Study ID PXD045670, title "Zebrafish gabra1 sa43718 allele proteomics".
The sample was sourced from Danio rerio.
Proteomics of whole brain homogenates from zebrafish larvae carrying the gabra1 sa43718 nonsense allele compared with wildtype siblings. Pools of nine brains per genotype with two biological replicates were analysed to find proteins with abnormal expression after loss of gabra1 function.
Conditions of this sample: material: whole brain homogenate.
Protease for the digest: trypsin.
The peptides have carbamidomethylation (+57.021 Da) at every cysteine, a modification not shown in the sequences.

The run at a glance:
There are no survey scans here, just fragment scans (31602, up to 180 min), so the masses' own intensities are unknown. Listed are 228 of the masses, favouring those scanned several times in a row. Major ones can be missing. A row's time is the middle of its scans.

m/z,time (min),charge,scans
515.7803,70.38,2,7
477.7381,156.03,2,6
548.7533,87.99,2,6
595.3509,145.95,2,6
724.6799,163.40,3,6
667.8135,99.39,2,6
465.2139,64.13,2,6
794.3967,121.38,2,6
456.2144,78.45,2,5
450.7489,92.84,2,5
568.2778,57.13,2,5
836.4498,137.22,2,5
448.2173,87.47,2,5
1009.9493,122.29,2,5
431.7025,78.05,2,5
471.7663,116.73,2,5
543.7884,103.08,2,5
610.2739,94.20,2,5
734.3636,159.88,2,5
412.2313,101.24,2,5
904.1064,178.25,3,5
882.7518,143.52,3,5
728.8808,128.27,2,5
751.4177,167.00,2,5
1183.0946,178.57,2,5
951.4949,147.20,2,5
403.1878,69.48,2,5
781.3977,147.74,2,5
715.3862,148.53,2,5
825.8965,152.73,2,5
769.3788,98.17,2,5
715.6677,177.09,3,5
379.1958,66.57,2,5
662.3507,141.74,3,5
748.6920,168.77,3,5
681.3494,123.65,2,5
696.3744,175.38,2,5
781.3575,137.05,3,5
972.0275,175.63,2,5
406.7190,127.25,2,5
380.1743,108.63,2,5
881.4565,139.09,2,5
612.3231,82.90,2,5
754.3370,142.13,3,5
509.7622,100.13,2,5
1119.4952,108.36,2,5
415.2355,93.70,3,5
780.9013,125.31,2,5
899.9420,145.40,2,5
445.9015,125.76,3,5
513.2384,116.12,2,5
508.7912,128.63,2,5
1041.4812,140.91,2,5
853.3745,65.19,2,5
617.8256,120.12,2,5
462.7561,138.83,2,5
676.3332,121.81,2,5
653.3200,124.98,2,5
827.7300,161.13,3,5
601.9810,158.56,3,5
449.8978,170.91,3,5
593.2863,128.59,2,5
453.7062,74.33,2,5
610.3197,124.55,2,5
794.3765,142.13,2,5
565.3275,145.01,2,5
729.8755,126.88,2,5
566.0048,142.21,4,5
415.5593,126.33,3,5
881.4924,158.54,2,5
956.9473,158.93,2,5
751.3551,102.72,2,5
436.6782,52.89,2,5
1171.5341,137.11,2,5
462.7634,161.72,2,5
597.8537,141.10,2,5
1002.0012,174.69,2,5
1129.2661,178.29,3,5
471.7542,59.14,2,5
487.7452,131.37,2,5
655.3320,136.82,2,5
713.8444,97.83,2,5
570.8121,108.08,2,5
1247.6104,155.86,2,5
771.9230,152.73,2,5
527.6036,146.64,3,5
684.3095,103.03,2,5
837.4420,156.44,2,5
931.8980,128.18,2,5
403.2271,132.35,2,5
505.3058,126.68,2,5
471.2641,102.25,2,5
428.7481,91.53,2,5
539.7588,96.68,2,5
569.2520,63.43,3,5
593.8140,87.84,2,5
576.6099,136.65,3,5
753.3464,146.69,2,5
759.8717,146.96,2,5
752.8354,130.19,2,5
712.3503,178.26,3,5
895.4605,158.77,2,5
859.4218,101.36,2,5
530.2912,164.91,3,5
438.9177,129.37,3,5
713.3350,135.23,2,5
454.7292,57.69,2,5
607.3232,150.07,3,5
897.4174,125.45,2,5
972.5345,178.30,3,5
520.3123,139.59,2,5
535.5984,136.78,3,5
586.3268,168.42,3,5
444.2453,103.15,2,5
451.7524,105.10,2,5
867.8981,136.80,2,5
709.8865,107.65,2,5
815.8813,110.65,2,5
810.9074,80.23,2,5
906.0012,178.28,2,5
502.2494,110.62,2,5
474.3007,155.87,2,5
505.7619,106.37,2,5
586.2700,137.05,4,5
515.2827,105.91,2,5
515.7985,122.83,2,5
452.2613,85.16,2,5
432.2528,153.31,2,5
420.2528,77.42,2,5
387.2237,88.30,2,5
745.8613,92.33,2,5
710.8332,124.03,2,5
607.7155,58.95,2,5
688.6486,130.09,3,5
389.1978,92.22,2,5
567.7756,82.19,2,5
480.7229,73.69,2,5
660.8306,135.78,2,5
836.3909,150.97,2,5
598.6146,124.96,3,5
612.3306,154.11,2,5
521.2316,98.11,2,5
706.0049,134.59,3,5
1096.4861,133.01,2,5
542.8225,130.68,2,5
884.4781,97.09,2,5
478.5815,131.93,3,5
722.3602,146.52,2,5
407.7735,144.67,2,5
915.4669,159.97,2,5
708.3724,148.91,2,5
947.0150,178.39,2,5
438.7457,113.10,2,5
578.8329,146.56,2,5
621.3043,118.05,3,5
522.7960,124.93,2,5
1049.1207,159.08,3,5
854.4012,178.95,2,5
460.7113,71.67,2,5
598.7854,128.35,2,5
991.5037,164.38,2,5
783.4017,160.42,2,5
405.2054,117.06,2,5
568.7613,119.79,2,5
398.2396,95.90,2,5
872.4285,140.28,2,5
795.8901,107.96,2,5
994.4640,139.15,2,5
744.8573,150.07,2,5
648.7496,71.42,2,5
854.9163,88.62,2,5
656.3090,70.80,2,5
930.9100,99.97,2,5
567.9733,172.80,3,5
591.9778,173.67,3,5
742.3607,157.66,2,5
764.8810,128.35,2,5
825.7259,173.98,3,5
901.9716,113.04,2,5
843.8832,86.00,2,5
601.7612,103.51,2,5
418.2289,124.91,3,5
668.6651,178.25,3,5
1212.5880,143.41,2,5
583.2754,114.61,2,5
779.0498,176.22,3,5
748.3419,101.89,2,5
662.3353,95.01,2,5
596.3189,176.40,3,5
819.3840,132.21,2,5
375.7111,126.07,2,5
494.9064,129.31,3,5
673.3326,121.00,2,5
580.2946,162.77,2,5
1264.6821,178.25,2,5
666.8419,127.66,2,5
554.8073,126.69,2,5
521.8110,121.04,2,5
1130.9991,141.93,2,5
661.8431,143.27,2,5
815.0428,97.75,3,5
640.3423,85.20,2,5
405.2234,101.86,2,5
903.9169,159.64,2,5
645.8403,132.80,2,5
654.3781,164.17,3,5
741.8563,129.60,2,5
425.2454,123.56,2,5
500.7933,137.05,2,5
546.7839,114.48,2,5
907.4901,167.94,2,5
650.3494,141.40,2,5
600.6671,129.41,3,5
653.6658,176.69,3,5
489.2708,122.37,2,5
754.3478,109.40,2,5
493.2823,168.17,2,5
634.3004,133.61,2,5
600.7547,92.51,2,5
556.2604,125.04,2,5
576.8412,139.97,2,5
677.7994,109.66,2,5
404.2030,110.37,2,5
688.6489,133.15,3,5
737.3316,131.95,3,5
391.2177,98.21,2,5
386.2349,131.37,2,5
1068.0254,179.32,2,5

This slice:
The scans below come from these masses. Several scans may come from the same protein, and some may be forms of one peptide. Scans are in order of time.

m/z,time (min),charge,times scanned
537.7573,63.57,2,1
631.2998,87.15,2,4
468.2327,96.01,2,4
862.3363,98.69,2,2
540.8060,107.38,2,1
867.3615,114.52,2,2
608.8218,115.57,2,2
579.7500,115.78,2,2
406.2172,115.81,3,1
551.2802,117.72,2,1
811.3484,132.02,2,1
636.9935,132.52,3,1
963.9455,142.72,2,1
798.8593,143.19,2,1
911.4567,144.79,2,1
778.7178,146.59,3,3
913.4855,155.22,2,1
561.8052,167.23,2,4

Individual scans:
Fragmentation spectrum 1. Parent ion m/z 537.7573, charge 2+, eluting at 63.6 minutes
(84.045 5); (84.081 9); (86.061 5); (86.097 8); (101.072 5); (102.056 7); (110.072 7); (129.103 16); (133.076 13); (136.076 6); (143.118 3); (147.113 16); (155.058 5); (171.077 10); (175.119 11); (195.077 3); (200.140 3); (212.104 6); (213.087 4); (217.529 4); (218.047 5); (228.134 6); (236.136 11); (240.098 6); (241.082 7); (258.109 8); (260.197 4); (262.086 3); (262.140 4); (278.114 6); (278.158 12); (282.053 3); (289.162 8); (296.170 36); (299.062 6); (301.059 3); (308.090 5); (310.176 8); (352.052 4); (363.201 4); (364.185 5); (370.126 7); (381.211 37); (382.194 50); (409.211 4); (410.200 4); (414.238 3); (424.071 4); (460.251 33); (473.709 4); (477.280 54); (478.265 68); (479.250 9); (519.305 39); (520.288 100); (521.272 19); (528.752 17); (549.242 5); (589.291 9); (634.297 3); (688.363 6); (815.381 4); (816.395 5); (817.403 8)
Putative peptide: QEEVEPSTR [99%]
Protein: Tether containing UBX domain for GLUT4 (aspscr1, Q568S9)
Labelled peaks:
460.251: y_4
528.752: precursor-H2O 2+
175.119: y_1
589.291: y_5
258.109: b_2
817.403: y_7
102.056: immonium E
241.082: b_2-NH3
370.126: b_3-NH3
240.098: b_2-H2O
688.363: y_6
101.072: a_1
84.045: immonium E-H2O
363.201: y_3
409.211: y_7 2+

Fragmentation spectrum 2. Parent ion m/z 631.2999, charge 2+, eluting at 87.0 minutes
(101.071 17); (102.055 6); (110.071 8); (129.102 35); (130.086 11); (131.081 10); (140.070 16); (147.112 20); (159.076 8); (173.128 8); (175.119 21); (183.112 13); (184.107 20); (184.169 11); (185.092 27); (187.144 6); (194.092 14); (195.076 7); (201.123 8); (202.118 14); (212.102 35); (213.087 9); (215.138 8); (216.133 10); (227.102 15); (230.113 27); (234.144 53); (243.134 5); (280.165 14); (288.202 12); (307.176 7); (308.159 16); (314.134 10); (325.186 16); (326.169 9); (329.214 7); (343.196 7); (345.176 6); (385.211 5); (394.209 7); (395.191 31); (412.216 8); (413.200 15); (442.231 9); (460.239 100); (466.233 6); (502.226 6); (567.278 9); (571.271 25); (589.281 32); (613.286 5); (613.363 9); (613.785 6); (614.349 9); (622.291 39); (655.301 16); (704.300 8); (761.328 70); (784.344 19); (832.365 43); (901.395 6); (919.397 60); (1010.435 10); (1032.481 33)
Putative peptide: QTLSAGDEPESK [99%]
Protein: A kinase (PRKA) anchor protein 8-like (akap8l, A0A0H2UKW6)
Labelled peaks:
460.239: y_4
761.328: y_7
919.397: y_9
234.144: y_2
832.365: y_8
622.291: precursor-H2O 2+
129.102: y_1-H2O
212.102: b_2-H2O
1032.481: y_10
589.281: y_5
230.113: b_2
571.271: y_5-H2O
147.112: y_1
784.344: b_8-H2O
101.071: a_1
655.301: b_7-H2O
325.186: b_3-H2O
227.102: internal-EP
413.200: b_4-NH3
202.118: a_2
183.112: internal-LS-H2O
130.086: y_1-NH3
131.081: internal-SA-CO
314.134: internal-PES
1010.435: b_10-H2O
216.133: y_2-H2O
213.087: b_2-NH3
326.169: b_3-NH3
442.231: y_4-H2O
173.128: internal-LS-CO
704.300: y_6
159.076: internal-SA
215.138: internal-TL
412.216: b_4-H2O
201.123: internal-LS
343.196: b_3
345.176: y_3-H2O
901.395: y_9-H2O
187.144: internal-TL-CO
102.055: immonium E

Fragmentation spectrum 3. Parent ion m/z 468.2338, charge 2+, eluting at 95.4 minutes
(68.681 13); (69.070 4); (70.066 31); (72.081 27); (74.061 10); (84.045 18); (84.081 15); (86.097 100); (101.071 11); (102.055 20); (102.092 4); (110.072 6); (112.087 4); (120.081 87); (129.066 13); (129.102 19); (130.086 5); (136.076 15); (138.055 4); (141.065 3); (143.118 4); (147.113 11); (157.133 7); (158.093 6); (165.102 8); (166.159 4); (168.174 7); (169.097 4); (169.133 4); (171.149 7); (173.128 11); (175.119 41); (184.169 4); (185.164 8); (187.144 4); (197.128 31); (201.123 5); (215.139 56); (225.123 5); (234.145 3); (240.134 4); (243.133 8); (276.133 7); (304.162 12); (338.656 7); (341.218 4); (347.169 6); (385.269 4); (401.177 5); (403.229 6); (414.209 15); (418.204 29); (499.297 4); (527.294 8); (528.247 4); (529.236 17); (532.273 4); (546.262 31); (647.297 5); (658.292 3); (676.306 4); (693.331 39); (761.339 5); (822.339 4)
Putative peptide: EIFQNER [85%]
Protein: NAD(P) transhydrogenase, mitochondrial isoform X1 (nnt, A0AC58I8H8)
Labelled peaks:
86.097: immonium L/I
120.081: immonium F
215.139: a_2
175.119: y_1
693.331: y_5
546.262: y_4
418.204: y_3
102.055: a_1
84.045: immonium E-H2O
529.236: y_4-NH3
304.162: y_2
101.071: immonium Q
243.133: b_2
276.133: internal-FQ
338.656: y_5-NH3 2+
158.093: y_1-NH3
347.169: y_5 2+
401.177: y_3-NH3
225.123: b_2-H2O
761.339: b_6
528.247: y_4-H2O
676.306: y_5-NH3
112.087: immonium R-NH3
Looks chimeric with: RAGELTEDEVER, charge 3, m/z 468.56; its peaks: y_3 403.229, b_4 414.209, b_5 527.294, y_4 532.273, y_5 647.297

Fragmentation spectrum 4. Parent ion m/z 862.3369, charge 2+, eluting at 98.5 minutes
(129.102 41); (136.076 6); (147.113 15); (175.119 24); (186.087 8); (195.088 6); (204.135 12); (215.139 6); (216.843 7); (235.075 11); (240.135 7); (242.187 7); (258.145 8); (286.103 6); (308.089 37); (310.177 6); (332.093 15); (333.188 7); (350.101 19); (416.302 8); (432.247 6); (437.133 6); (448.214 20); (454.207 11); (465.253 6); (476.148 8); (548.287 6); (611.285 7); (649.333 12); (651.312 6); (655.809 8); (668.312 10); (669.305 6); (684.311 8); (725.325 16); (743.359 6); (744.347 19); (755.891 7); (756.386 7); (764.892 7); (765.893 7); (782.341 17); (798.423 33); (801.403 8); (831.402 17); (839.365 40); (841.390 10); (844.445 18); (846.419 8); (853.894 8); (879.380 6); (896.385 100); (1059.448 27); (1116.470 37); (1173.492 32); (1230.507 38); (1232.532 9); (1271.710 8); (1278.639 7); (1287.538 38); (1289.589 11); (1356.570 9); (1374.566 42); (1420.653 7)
Putative peptide: DSM(ox)SGGGGYGGGGGYGSER [99%]
Protein: A kinase (PRKA) anchor protein 8-like (akap8l, A0A0H2UKW6)
Labelled peaks:
896.385: y_10
1374.566: y_16
839.365: y_9
1230.507: y_14
1287.538: y_15
1116.470: y_12
1173.492: y_13
1059.448: y_11
175.119: y_1
448.214: y_4
350.101: b_3
782.341: y_8
725.325: y_7
332.093: b_3-H2O
235.075: internal-SM(ox)
476.148: b_5-H2O
611.285: y_5
136.076: immonium Y
437.133: b_4
286.103: b_3-CH4SO

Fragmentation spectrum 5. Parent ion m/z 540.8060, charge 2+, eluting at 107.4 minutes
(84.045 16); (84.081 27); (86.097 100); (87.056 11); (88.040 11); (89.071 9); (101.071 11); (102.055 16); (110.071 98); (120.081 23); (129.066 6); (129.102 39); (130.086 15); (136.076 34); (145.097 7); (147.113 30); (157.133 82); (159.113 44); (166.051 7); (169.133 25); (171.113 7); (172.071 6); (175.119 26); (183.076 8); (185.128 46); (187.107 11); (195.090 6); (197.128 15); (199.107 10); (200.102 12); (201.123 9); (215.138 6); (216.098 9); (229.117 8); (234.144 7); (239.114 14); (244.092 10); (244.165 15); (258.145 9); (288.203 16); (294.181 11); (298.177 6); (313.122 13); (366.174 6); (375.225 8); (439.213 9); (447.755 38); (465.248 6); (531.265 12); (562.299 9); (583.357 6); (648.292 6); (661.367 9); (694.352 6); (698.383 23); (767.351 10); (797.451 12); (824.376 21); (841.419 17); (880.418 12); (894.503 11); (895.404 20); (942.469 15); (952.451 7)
Putative peptide: SVPVDIHVSK [99%]
Protein: Signal peptidase complex subunit 3 (spcs3, Q6NWJ2)
Labelled peaks:
86.097: immonium L/I
110.071: immonium H
159.113: a_2
129.102: y_1-H2O
447.755: y_8 2+
147.113: y_1
84.081: immonium K-NH3
698.383: y_6
130.086: y_1-NH3
797.451: y_7
187.107: b_2
894.503: y_8
88.040: immonium D
562.299: internal-PVDIH
661.367: internal-PVDIHV
234.144: y_2
583.357: y_5
366.174: internal-DIH
465.248: internal-VDIH

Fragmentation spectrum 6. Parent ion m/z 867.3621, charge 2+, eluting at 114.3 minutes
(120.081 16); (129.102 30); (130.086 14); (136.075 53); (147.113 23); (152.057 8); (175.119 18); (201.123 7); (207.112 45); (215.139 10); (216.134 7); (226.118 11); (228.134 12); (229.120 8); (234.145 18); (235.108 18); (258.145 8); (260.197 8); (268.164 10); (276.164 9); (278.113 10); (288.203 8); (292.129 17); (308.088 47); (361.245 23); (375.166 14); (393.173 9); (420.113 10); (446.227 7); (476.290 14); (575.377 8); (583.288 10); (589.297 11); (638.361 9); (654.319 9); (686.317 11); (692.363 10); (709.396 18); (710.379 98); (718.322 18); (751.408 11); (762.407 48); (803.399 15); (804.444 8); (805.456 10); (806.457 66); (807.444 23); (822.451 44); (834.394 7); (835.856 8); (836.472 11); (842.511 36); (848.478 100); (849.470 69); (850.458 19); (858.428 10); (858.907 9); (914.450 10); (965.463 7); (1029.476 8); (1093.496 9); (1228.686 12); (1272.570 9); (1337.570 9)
Putative peptide: SFYNEDM(ox)IAHM(ox)ESK [90%]
Protein: A kinase (PRKA) anchor protein 8-like (akap8l, A0A0H2UKW6)
Labelled peaks:
136.075: immonium Y
207.112: a_2
129.102: y_1-H2O
147.113: y_1
718.322: y_6
235.108: b_2
234.145: y_2
120.081: immonium F
130.086: y_1-NH3
583.288: y_5-CH4SO
654.319: y_6-CH4SO
216.134: y_2-H2O
446.227: y_4-CH4SO

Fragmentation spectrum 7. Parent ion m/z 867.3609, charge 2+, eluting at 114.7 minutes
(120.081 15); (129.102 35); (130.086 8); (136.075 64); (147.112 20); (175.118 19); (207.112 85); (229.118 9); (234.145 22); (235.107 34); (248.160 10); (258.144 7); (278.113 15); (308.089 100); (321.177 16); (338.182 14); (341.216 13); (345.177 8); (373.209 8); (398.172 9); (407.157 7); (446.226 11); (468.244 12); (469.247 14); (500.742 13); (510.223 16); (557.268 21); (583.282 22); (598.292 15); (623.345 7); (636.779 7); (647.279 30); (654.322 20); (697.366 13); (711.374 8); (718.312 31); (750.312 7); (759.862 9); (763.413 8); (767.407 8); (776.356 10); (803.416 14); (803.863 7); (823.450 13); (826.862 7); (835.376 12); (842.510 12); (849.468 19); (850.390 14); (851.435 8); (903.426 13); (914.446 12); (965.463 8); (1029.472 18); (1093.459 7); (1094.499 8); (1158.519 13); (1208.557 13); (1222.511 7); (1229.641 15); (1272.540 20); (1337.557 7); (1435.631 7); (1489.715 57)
Same precursor as scan 6 and at about the same time. Shared peaks include scan 6's b_2, y_1, y_2 and y_6.
Putative peptide: SFYNEDM(ox)IAHM(ox)ESK [99%]
Protein: A kinase (PRKA) anchor protein 8-like (akap8l, A0A0H2UKW6)
Labelled peaks:
207.112: a_2
136.075: immonium Y
129.102: y_1-H2O
235.107: b_2
718.312: y_6
647.279: y_5
234.145: y_2
583.282: y_5-CH4SO
654.322: y_6-CH4SO
147.112: y_1
1029.472: y_9-CH4SO
510.223: y_4
120.081: immonium F
446.226: y_4-CH4SO
398.172: b_3
767.407: y_7-CH4SO
130.086: y_1-NH3
345.177: y_3-H2O
1222.511: y_10
750.312: y_12 2+
407.157: internal-YNE
1093.459: y_9

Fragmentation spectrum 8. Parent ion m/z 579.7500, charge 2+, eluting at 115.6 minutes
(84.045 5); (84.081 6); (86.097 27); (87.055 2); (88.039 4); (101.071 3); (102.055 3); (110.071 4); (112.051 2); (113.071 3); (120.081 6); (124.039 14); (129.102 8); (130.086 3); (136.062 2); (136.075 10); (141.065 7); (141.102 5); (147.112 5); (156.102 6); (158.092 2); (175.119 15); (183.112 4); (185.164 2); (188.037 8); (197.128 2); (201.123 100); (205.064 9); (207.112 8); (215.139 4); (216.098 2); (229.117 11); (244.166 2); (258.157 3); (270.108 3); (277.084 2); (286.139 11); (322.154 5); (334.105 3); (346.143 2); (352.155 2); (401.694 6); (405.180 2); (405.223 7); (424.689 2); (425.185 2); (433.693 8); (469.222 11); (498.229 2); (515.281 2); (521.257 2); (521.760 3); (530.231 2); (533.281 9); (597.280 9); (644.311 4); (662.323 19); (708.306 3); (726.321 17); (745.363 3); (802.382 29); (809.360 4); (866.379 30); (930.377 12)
Putative peptide: DIGM(ox)EQFM(ox)R [99%]
Protein: A kinase (PRKA) anchor protein 8-like (akap8l, A0A0H2UKW6)
Labelled peaks:
201.123: a_2
866.379: y_7-CH4SO
86.097: immonium L/I
662.323: y_5-CH4SO
726.321: y_5
175.119: y_1
930.377: y_7
229.117: b_2
286.139: b_3
469.222: y_3
533.281: y_4-CH4SO
205.064: internal-GM(ox)
597.280: y_4
405.223: y_3-CH4SO
120.081: immonium F
322.154: y_2
84.045: immonium E-H2O
88.039: a_1
809.360: y_6-CH4SO
101.071: immonium Q
102.055: immonium E
708.306: y_5-H2O
334.105: internal-GM(ox)E
258.157: y_2-CH4SO
277.084: internal-M(ox)E
158.092: y_1-NH3

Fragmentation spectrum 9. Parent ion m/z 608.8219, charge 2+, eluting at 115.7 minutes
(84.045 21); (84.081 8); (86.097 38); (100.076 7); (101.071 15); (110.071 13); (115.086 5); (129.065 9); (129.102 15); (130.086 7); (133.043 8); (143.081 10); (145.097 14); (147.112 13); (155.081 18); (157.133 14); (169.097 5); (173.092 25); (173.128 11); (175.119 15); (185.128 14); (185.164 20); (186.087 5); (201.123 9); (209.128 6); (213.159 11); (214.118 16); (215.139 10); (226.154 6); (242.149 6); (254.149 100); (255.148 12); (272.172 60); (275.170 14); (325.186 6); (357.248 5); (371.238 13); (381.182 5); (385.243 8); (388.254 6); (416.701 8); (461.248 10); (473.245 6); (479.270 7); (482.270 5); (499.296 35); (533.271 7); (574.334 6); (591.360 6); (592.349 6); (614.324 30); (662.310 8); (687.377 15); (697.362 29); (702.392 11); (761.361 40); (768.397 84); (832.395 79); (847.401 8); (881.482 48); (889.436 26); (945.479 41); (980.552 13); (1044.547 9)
Putative peptide: ATVLAM(ox)DQVPR [99%]
Protein: NAD(P) transhydrogenase, mitochondrial isoform X1 (nnt, A0AC58I8H8)
Labelled peaks:
254.149: b_3-H2O
768.397: y_7-CH4SO
832.395: y_7
272.172: y_2
881.482: y_8-CH4SO
945.479: b_9
761.361: y_6
86.097: immonium L/I
499.296: y_4
614.324: y_5
697.362: y_6-CH4SO
173.092: b_2
84.045: immonium Q-NH3
185.164: internal-VL-CO
155.081: b_2-H2O
101.071: immonium Q
175.119: y_1
157.133: internal-LA-CO
145.097: a_2
185.128: internal-LA
980.552: y_9-CH4SO
371.238: y_3
255.148: y_2-NH3
213.159: internal-VL
173.128: internal-TV-CO
1044.547: y_9
201.123: internal-TV
385.243: b_4
416.701: y_7 2+
473.245: y_8 2+
325.186: internal-QVP
357.248: a_4
482.270: y_4-NH3
381.182: y_6 2+

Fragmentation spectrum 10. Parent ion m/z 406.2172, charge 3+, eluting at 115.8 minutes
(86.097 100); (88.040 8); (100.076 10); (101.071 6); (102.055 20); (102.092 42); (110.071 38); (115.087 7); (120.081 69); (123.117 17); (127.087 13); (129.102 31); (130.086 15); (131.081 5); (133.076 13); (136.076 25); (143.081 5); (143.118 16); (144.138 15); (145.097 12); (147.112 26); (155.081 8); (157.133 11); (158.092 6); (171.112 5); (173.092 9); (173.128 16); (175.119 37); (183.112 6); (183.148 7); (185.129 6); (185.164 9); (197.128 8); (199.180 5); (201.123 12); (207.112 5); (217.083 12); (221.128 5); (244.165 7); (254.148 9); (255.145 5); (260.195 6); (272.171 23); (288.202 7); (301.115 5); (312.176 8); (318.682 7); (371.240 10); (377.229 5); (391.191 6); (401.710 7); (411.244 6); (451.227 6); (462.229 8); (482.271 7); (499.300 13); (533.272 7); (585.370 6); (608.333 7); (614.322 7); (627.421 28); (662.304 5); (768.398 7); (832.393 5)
The same neutral mass as scan 9, in a different charge state and at about the same time. Shared peaks include scan 9's b_2, y_1, y_2, y_3, y_4, y_5 and y_7.
Putative peptide: ATVLAM(ox)DQVPR [99%]
Protein: NAD(P) transhydrogenase, mitochondrial isoform X1 (nnt, A0AC58I8H8)
Labelled peaks:
86.097: immonium L/I
175.119: y_1
272.171: y_2
499.300: y_4
145.097: a_2
371.240: y_3
254.148: b_3-H2O
173.092: b_2
88.040: immonium D
155.081: b_2-H2O
614.322: y_5
482.271: y_4-NH3
244.165: a_3
768.398: y_7-CH4SO
101.071: immonium Q
158.092: y_1-NH3
832.393: y_7
255.145: y_2-NH3

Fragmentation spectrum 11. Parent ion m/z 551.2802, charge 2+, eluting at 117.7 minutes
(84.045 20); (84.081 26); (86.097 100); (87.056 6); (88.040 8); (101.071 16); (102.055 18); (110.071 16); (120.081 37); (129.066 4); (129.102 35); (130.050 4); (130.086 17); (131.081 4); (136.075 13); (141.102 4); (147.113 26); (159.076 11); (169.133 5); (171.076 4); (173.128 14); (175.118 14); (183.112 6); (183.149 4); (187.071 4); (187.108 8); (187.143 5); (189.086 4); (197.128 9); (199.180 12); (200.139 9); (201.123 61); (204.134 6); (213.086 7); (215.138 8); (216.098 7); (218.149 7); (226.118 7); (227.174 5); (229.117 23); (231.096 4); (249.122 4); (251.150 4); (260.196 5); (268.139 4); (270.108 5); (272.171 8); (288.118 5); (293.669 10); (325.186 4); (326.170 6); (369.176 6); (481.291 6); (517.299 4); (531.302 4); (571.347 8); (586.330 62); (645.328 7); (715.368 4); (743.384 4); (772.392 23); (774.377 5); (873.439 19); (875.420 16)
Putative peptide: DLTGEPLNSR [99%]
Protein: Calcineurin B homologous protein 1 (chp1, Q7T2F7)
Labelled peaks:
86.097: immonium L/I
586.330: y_5
201.123: a_2
229.117: b_2
772.392: y_7
84.045: immonium E-H2O
873.439: y_8
102.055: immonium E
175.118: y_1
159.076: internal-TG
293.669: y_5 2+
197.128: internal-LT-H2O
215.138: internal-LT
88.040: a_1
87.056: immonium N
369.176: b_4-H2O
187.143: internal-LT-CO
288.118: internal-TGE
270.108: internal-TGE-H2O
715.368: y_6
325.186: internal-PLN
187.071: internal-GE
131.081: internal-TG-CO

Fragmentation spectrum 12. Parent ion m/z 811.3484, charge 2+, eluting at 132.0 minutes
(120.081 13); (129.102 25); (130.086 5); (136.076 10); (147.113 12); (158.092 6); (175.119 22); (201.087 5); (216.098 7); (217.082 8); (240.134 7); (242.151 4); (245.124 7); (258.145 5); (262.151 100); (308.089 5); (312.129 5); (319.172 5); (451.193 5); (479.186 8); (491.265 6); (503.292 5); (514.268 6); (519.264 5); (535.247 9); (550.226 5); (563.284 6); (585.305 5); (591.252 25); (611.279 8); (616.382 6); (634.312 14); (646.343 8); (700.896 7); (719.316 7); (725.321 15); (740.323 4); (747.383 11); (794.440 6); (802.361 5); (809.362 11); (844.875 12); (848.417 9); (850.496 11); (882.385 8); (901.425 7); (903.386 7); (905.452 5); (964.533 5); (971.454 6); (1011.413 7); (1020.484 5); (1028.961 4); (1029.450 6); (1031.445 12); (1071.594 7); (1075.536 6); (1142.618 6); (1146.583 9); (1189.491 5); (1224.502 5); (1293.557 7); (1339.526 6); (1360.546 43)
Putative peptide: GDRFDQYESFDSR [99%]
Protein: A kinase (PRKA) anchor protein 8-like (akap8l, A0A0H2UKW6)
Labelled peaks:
262.151: y_2
1360.546: b_11
591.252: b_5
175.119: y_1
725.321: y_11 2+
120.081: immonium F
1031.445: y_8
136.076: immonium Y
217.082: internal-ES
611.279: y_5
1011.413: b_8
903.386: y_7
719.316: b_6
245.124: y_2-NH3
158.092: y_1-NH3
312.129: b_3-NH3
740.323: y_6

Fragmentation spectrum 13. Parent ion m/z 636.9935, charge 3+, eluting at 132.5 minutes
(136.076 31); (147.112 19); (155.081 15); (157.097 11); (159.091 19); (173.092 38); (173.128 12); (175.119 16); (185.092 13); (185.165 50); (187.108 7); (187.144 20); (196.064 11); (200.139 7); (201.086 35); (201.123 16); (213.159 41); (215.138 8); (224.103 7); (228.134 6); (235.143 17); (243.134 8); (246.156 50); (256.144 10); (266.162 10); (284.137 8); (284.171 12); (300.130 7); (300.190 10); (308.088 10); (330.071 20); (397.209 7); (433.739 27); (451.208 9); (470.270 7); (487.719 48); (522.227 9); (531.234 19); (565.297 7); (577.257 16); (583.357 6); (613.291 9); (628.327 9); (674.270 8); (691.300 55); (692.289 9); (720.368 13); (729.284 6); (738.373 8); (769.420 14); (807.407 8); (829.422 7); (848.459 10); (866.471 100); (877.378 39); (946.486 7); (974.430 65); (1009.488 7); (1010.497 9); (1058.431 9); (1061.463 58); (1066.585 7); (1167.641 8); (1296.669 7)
Putative peptide: AEAGGNIETTVPGELSVHK [99%]
Protein: NAD(P) transhydrogenase, mitochondrial isoform X1 (nnt, A0AC58I8H8)
Labelled peaks:
866.471: y_8
173.092: a_2
201.086: b_2
433.739: y_8 2+
147.112: y_1
769.420: y_7
284.171: y_2
848.459: y_8-H2O
300.190: internal-LSV
266.162: y_2-H2O
613.291: b_7
1167.641: y_11
300.130: internal-AGGN
397.209: internal-PGEL
1066.585: y_10
1296.669: y_12
470.270: y_4
583.357: y_5

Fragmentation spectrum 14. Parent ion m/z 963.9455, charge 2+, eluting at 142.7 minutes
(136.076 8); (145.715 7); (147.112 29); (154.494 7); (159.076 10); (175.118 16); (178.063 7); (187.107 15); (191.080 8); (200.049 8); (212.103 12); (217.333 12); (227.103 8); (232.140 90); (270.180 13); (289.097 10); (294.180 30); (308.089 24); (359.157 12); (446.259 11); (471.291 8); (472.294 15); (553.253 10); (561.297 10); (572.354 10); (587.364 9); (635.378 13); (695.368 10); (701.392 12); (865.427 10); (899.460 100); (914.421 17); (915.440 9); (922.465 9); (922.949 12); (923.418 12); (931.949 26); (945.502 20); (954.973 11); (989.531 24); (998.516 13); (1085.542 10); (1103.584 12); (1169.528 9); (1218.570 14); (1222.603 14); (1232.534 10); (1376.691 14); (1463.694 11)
Putative peptide: VSQM(ox)ENHSGFVCQIFK [99%]
Protein: A kinase (PRKA) anchor protein 8-like (akap8l, A0A0H2UKW6)
Labelled peaks:
294.180: y_2
147.112: y_1
931.949: precursor-CH4SO 2+
914.421: y_15 2+
187.107: b_2
1222.603: y_10
998.516: y_8
1085.542: y_9
1232.534: b_11

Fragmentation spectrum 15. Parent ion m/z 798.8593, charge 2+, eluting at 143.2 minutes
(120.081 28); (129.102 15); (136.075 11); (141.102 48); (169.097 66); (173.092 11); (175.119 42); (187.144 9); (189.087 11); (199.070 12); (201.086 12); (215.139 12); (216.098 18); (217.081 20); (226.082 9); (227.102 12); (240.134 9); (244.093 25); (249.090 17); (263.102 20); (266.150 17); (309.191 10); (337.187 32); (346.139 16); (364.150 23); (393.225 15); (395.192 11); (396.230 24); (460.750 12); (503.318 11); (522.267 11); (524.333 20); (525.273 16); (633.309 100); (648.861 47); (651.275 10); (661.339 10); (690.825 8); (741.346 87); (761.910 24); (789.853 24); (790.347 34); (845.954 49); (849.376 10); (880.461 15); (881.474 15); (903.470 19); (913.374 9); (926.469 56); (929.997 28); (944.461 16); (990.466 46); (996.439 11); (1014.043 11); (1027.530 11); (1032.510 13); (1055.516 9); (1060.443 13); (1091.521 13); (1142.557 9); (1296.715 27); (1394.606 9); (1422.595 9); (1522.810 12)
Putative peptide: DTDSEEEIREAFR [90%]
Protein: Calmodulin (calm1a, Q6PI52)
Labelled peaks:
633.309: y_10 2+
741.346: y_12 2+
175.119: y_1
790.347: precursor-NH3 2+
120.081: immonium F
789.853: precursor-H2O 2+
396.230: y_6 2+
217.081: b_2
903.470: y_7-NH3
525.273: y_8 2+
393.225: y_3
1032.510: y_8-NH3
199.070: b_2-H2O
460.750: y_7 2+
522.267: y_4
189.087: a_2
661.339: y_5-NH3
1422.595: b_12
1394.606: a_12
690.825: y_11 2+

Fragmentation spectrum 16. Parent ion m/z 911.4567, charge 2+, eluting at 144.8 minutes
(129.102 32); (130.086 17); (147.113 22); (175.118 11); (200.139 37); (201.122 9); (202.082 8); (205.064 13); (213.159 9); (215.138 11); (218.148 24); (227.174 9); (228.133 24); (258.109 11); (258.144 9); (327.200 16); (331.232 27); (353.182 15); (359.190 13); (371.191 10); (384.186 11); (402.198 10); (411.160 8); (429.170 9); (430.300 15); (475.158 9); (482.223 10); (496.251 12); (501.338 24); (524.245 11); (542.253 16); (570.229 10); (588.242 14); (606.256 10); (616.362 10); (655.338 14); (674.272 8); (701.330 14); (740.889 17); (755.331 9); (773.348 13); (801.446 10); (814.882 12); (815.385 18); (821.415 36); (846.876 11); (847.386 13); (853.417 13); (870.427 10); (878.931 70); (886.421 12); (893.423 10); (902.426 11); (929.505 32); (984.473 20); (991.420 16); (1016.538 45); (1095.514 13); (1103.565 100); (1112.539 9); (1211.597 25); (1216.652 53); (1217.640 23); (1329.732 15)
Putative peptide: GM(ox)SGGSLLSSGANADAVIAK [99%]
Protein: A kinase (PRKA) anchor protein 8-like (akap8l, A0A0H2UKW6)
Labelled peaks:
1103.565: y_12
1216.652: y_13
1016.538: y_11
200.139: y_2-H2O
929.505: y_10
129.102: y_1-H2O
331.232: y_3
218.148: y_2
501.338: y_5
147.113: y_1
130.086: y_1-NH3
542.253: b_7-CH4SO
1329.732: y_14
430.300: y_4
588.242: b_7-H2O
701.330: b_8-H2O
655.338: b_8-CH4SO
205.064: b_2
886.421: b_11-CH4SO
258.109: internal-ADA
616.362: y_6
606.256: b_7
801.446: y_8
475.158: b_6-H2O
429.170: b_6-CH4SO
258.144: internal-GSL
201.122: y_2-NH3
227.174: internal-LL
213.159: internal-VI
202.082: internal-SGG

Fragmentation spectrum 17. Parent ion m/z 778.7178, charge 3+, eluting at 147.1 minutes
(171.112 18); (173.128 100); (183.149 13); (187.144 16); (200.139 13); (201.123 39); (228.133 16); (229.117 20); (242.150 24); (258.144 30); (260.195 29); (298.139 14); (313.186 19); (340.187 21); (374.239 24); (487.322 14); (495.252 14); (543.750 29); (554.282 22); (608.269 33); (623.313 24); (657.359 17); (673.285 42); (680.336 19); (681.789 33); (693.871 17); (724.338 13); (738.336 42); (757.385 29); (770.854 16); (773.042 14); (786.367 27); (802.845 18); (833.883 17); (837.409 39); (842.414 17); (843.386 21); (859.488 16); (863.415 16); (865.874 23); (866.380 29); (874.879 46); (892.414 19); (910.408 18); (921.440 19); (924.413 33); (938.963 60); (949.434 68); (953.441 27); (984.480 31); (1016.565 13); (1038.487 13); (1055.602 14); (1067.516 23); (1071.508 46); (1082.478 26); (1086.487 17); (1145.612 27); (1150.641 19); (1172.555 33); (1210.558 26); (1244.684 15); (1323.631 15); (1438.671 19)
Putative peptide: SLGAEPLEVDIKESGEGQGGYAK [99%]
Protein: NAD(P) transhydrogenase, mitochondrial isoform X1 (nnt, A0AC58I8H8)
Labelled peaks:
173.128: a_2
938.963: y_18 2+
201.123: b_2
258.144: b_3
953.441: y_10
1210.558: y_12
1082.478: y_11
623.313: y_6
242.150: internal-LGA
1067.516: y_21 2+
554.282: internal-PLEVD
340.187: internal-EPL
680.336: y_7
1438.671: y_14
833.883: y_16 2+
1323.631: y_13
773.042: precursor-NH3 3+
495.252: y_5
298.139: internal-AEP
200.139: y_2-H2O
Looks chimeric with: TREGNDLYHEM(ox)IESGVINLK, charge 3, m/z 778.72; its peaks: y_2 260.195, y_3 374.239, y_4 487.322, b_6 673.285, b_7 786.367, y_8 859.488, b_8 949.434, b_9 1086.487

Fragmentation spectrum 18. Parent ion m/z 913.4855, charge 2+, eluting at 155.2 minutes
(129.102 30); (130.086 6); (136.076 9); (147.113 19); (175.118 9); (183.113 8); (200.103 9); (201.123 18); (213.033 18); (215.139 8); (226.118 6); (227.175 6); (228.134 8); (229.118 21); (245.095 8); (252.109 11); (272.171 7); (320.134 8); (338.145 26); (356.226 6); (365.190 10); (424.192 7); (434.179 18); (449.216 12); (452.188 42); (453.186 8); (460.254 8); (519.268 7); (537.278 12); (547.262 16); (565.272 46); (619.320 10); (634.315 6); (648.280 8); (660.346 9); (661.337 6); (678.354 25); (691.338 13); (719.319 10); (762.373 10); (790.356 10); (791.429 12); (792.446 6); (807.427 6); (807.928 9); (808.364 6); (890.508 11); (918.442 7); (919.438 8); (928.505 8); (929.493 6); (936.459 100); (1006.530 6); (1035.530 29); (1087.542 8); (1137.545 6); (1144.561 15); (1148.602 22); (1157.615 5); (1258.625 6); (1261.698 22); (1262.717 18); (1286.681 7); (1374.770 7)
Putative peptide: EAHNIIIVPGYGLCAAK [99%]
Protein: NAD(P) transhydrogenase, mitochondrial isoform X1 (nnt, A0AC58I8H8)
Labelled peaks:
936.459: y_9
565.272: b_5
452.188: b_4
129.102: y_1-H2O
1035.530: y_10
338.145: b_3
678.354: b_6
1261.698: y_12
1148.602: y_11
147.113: y_1
201.123: y_2-NH3
434.179: b_4-H2O
547.262: b_5-H2O
537.278: a_5
449.216: y_4
890.508: b_8
252.109: internal-HN
619.320: y_6
365.190: internal-HNI
136.076: immonium Y
660.346: b_6-H2O
648.280: internal-PGYGLC
919.438: y_9-NH3
228.134: internal-NI
320.134: b_3-H2O
424.192: a_4
1374.770: y_13
130.086: y_1-NH3
227.175: internal-II

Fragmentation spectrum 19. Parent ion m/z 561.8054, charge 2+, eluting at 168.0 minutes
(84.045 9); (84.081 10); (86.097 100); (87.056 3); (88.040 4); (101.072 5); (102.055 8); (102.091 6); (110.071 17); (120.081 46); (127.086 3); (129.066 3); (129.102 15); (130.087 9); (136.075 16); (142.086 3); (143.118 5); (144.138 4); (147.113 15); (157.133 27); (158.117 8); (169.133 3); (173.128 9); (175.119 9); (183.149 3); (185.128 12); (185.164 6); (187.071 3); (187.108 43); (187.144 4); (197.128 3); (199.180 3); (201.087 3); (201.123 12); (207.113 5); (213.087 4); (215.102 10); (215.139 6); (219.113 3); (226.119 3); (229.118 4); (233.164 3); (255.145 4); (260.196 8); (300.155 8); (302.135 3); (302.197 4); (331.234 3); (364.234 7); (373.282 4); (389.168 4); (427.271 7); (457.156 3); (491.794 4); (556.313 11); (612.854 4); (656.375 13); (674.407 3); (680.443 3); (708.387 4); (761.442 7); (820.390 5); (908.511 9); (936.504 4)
Putative peptide: DVFSSDVLLK [99%]
Protein: NAD(P) transhydrogenase, mitochondrial isoform X1 (nnt, A0AC58I8H8)
Labelled peaks:
86.097: immonium L/I
120.081: immonium F
187.108: a_2
147.113: y_1
129.102: y_1-H2O
84.081: immonium K-NH3
215.102: b_2
130.087: y_1-NH3
908.511: y_8
260.196: y_2
761.442: y_7
88.040: a_1
373.282: y_3
389.168: internal-SSDV
302.135: internal-SDV
674.407: y_6

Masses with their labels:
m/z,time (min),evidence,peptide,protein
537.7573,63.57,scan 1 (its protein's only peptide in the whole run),QEEVEPSTR,aspscr1 (rests on one peptide)
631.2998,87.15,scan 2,QTLSAGDEPESK,akap8l
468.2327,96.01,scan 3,EIFQNER,nnt
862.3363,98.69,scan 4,DSM(ox)SGGGGYGGGGGYGSER,akap8l
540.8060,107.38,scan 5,SVPVDIHVSK,spcs3
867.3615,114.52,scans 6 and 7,SFYNEDM(ox)IAHM(ox)ESK,akap8l
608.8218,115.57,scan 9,ATVLAM(ox)DQVPR,nnt
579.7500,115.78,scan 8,DIGM(ox)EQFM(ox)R,akap8l
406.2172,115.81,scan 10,ATVLAM(ox)DQVPR,nnt
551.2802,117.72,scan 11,DLTGEPLNSR,chp1
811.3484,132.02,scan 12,GDRFDQYESFDSR,akap8l
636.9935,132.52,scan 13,AEAGGNIETTVPGELSVHK,nnt
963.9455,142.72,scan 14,VSQM(ox)ENHSGFVCQIFK,akap8l
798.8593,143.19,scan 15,DTDSEEEIREAFR,calm1a
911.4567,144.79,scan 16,GM(ox)SGGSLLSSGANADAVIAK,akap8l
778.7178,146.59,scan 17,SLGAEPLEVDIKESGEGQGGYAK,nnt
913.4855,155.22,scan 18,EAHNIIIVPGYGLCAAK,nnt
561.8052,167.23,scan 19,DVFSSDVLLK,nnt

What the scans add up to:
- Scans 2, 4, 6, 7, 8, 12, 14 and 16: 7 peptides of A kinase (PRKA) anchor protein 8-like (akap8l, A0A0H2UKW6). These scans cover residues 35-53, 57-76, 97-109, 280-291, 379-392, 428-443 and 450-458 of its 645 residues.
- Scans 3, 9, 10, 13, 17, 18 and 19: 6 peptides of NAD(P) transhydrogenase, mitochondrial isoform X1 (nnt, A0AC58I8H8). These scans cover residues 60-66, 114-123, 168-178, 264-286, 344-362 and 919-935 of its 1079 residues.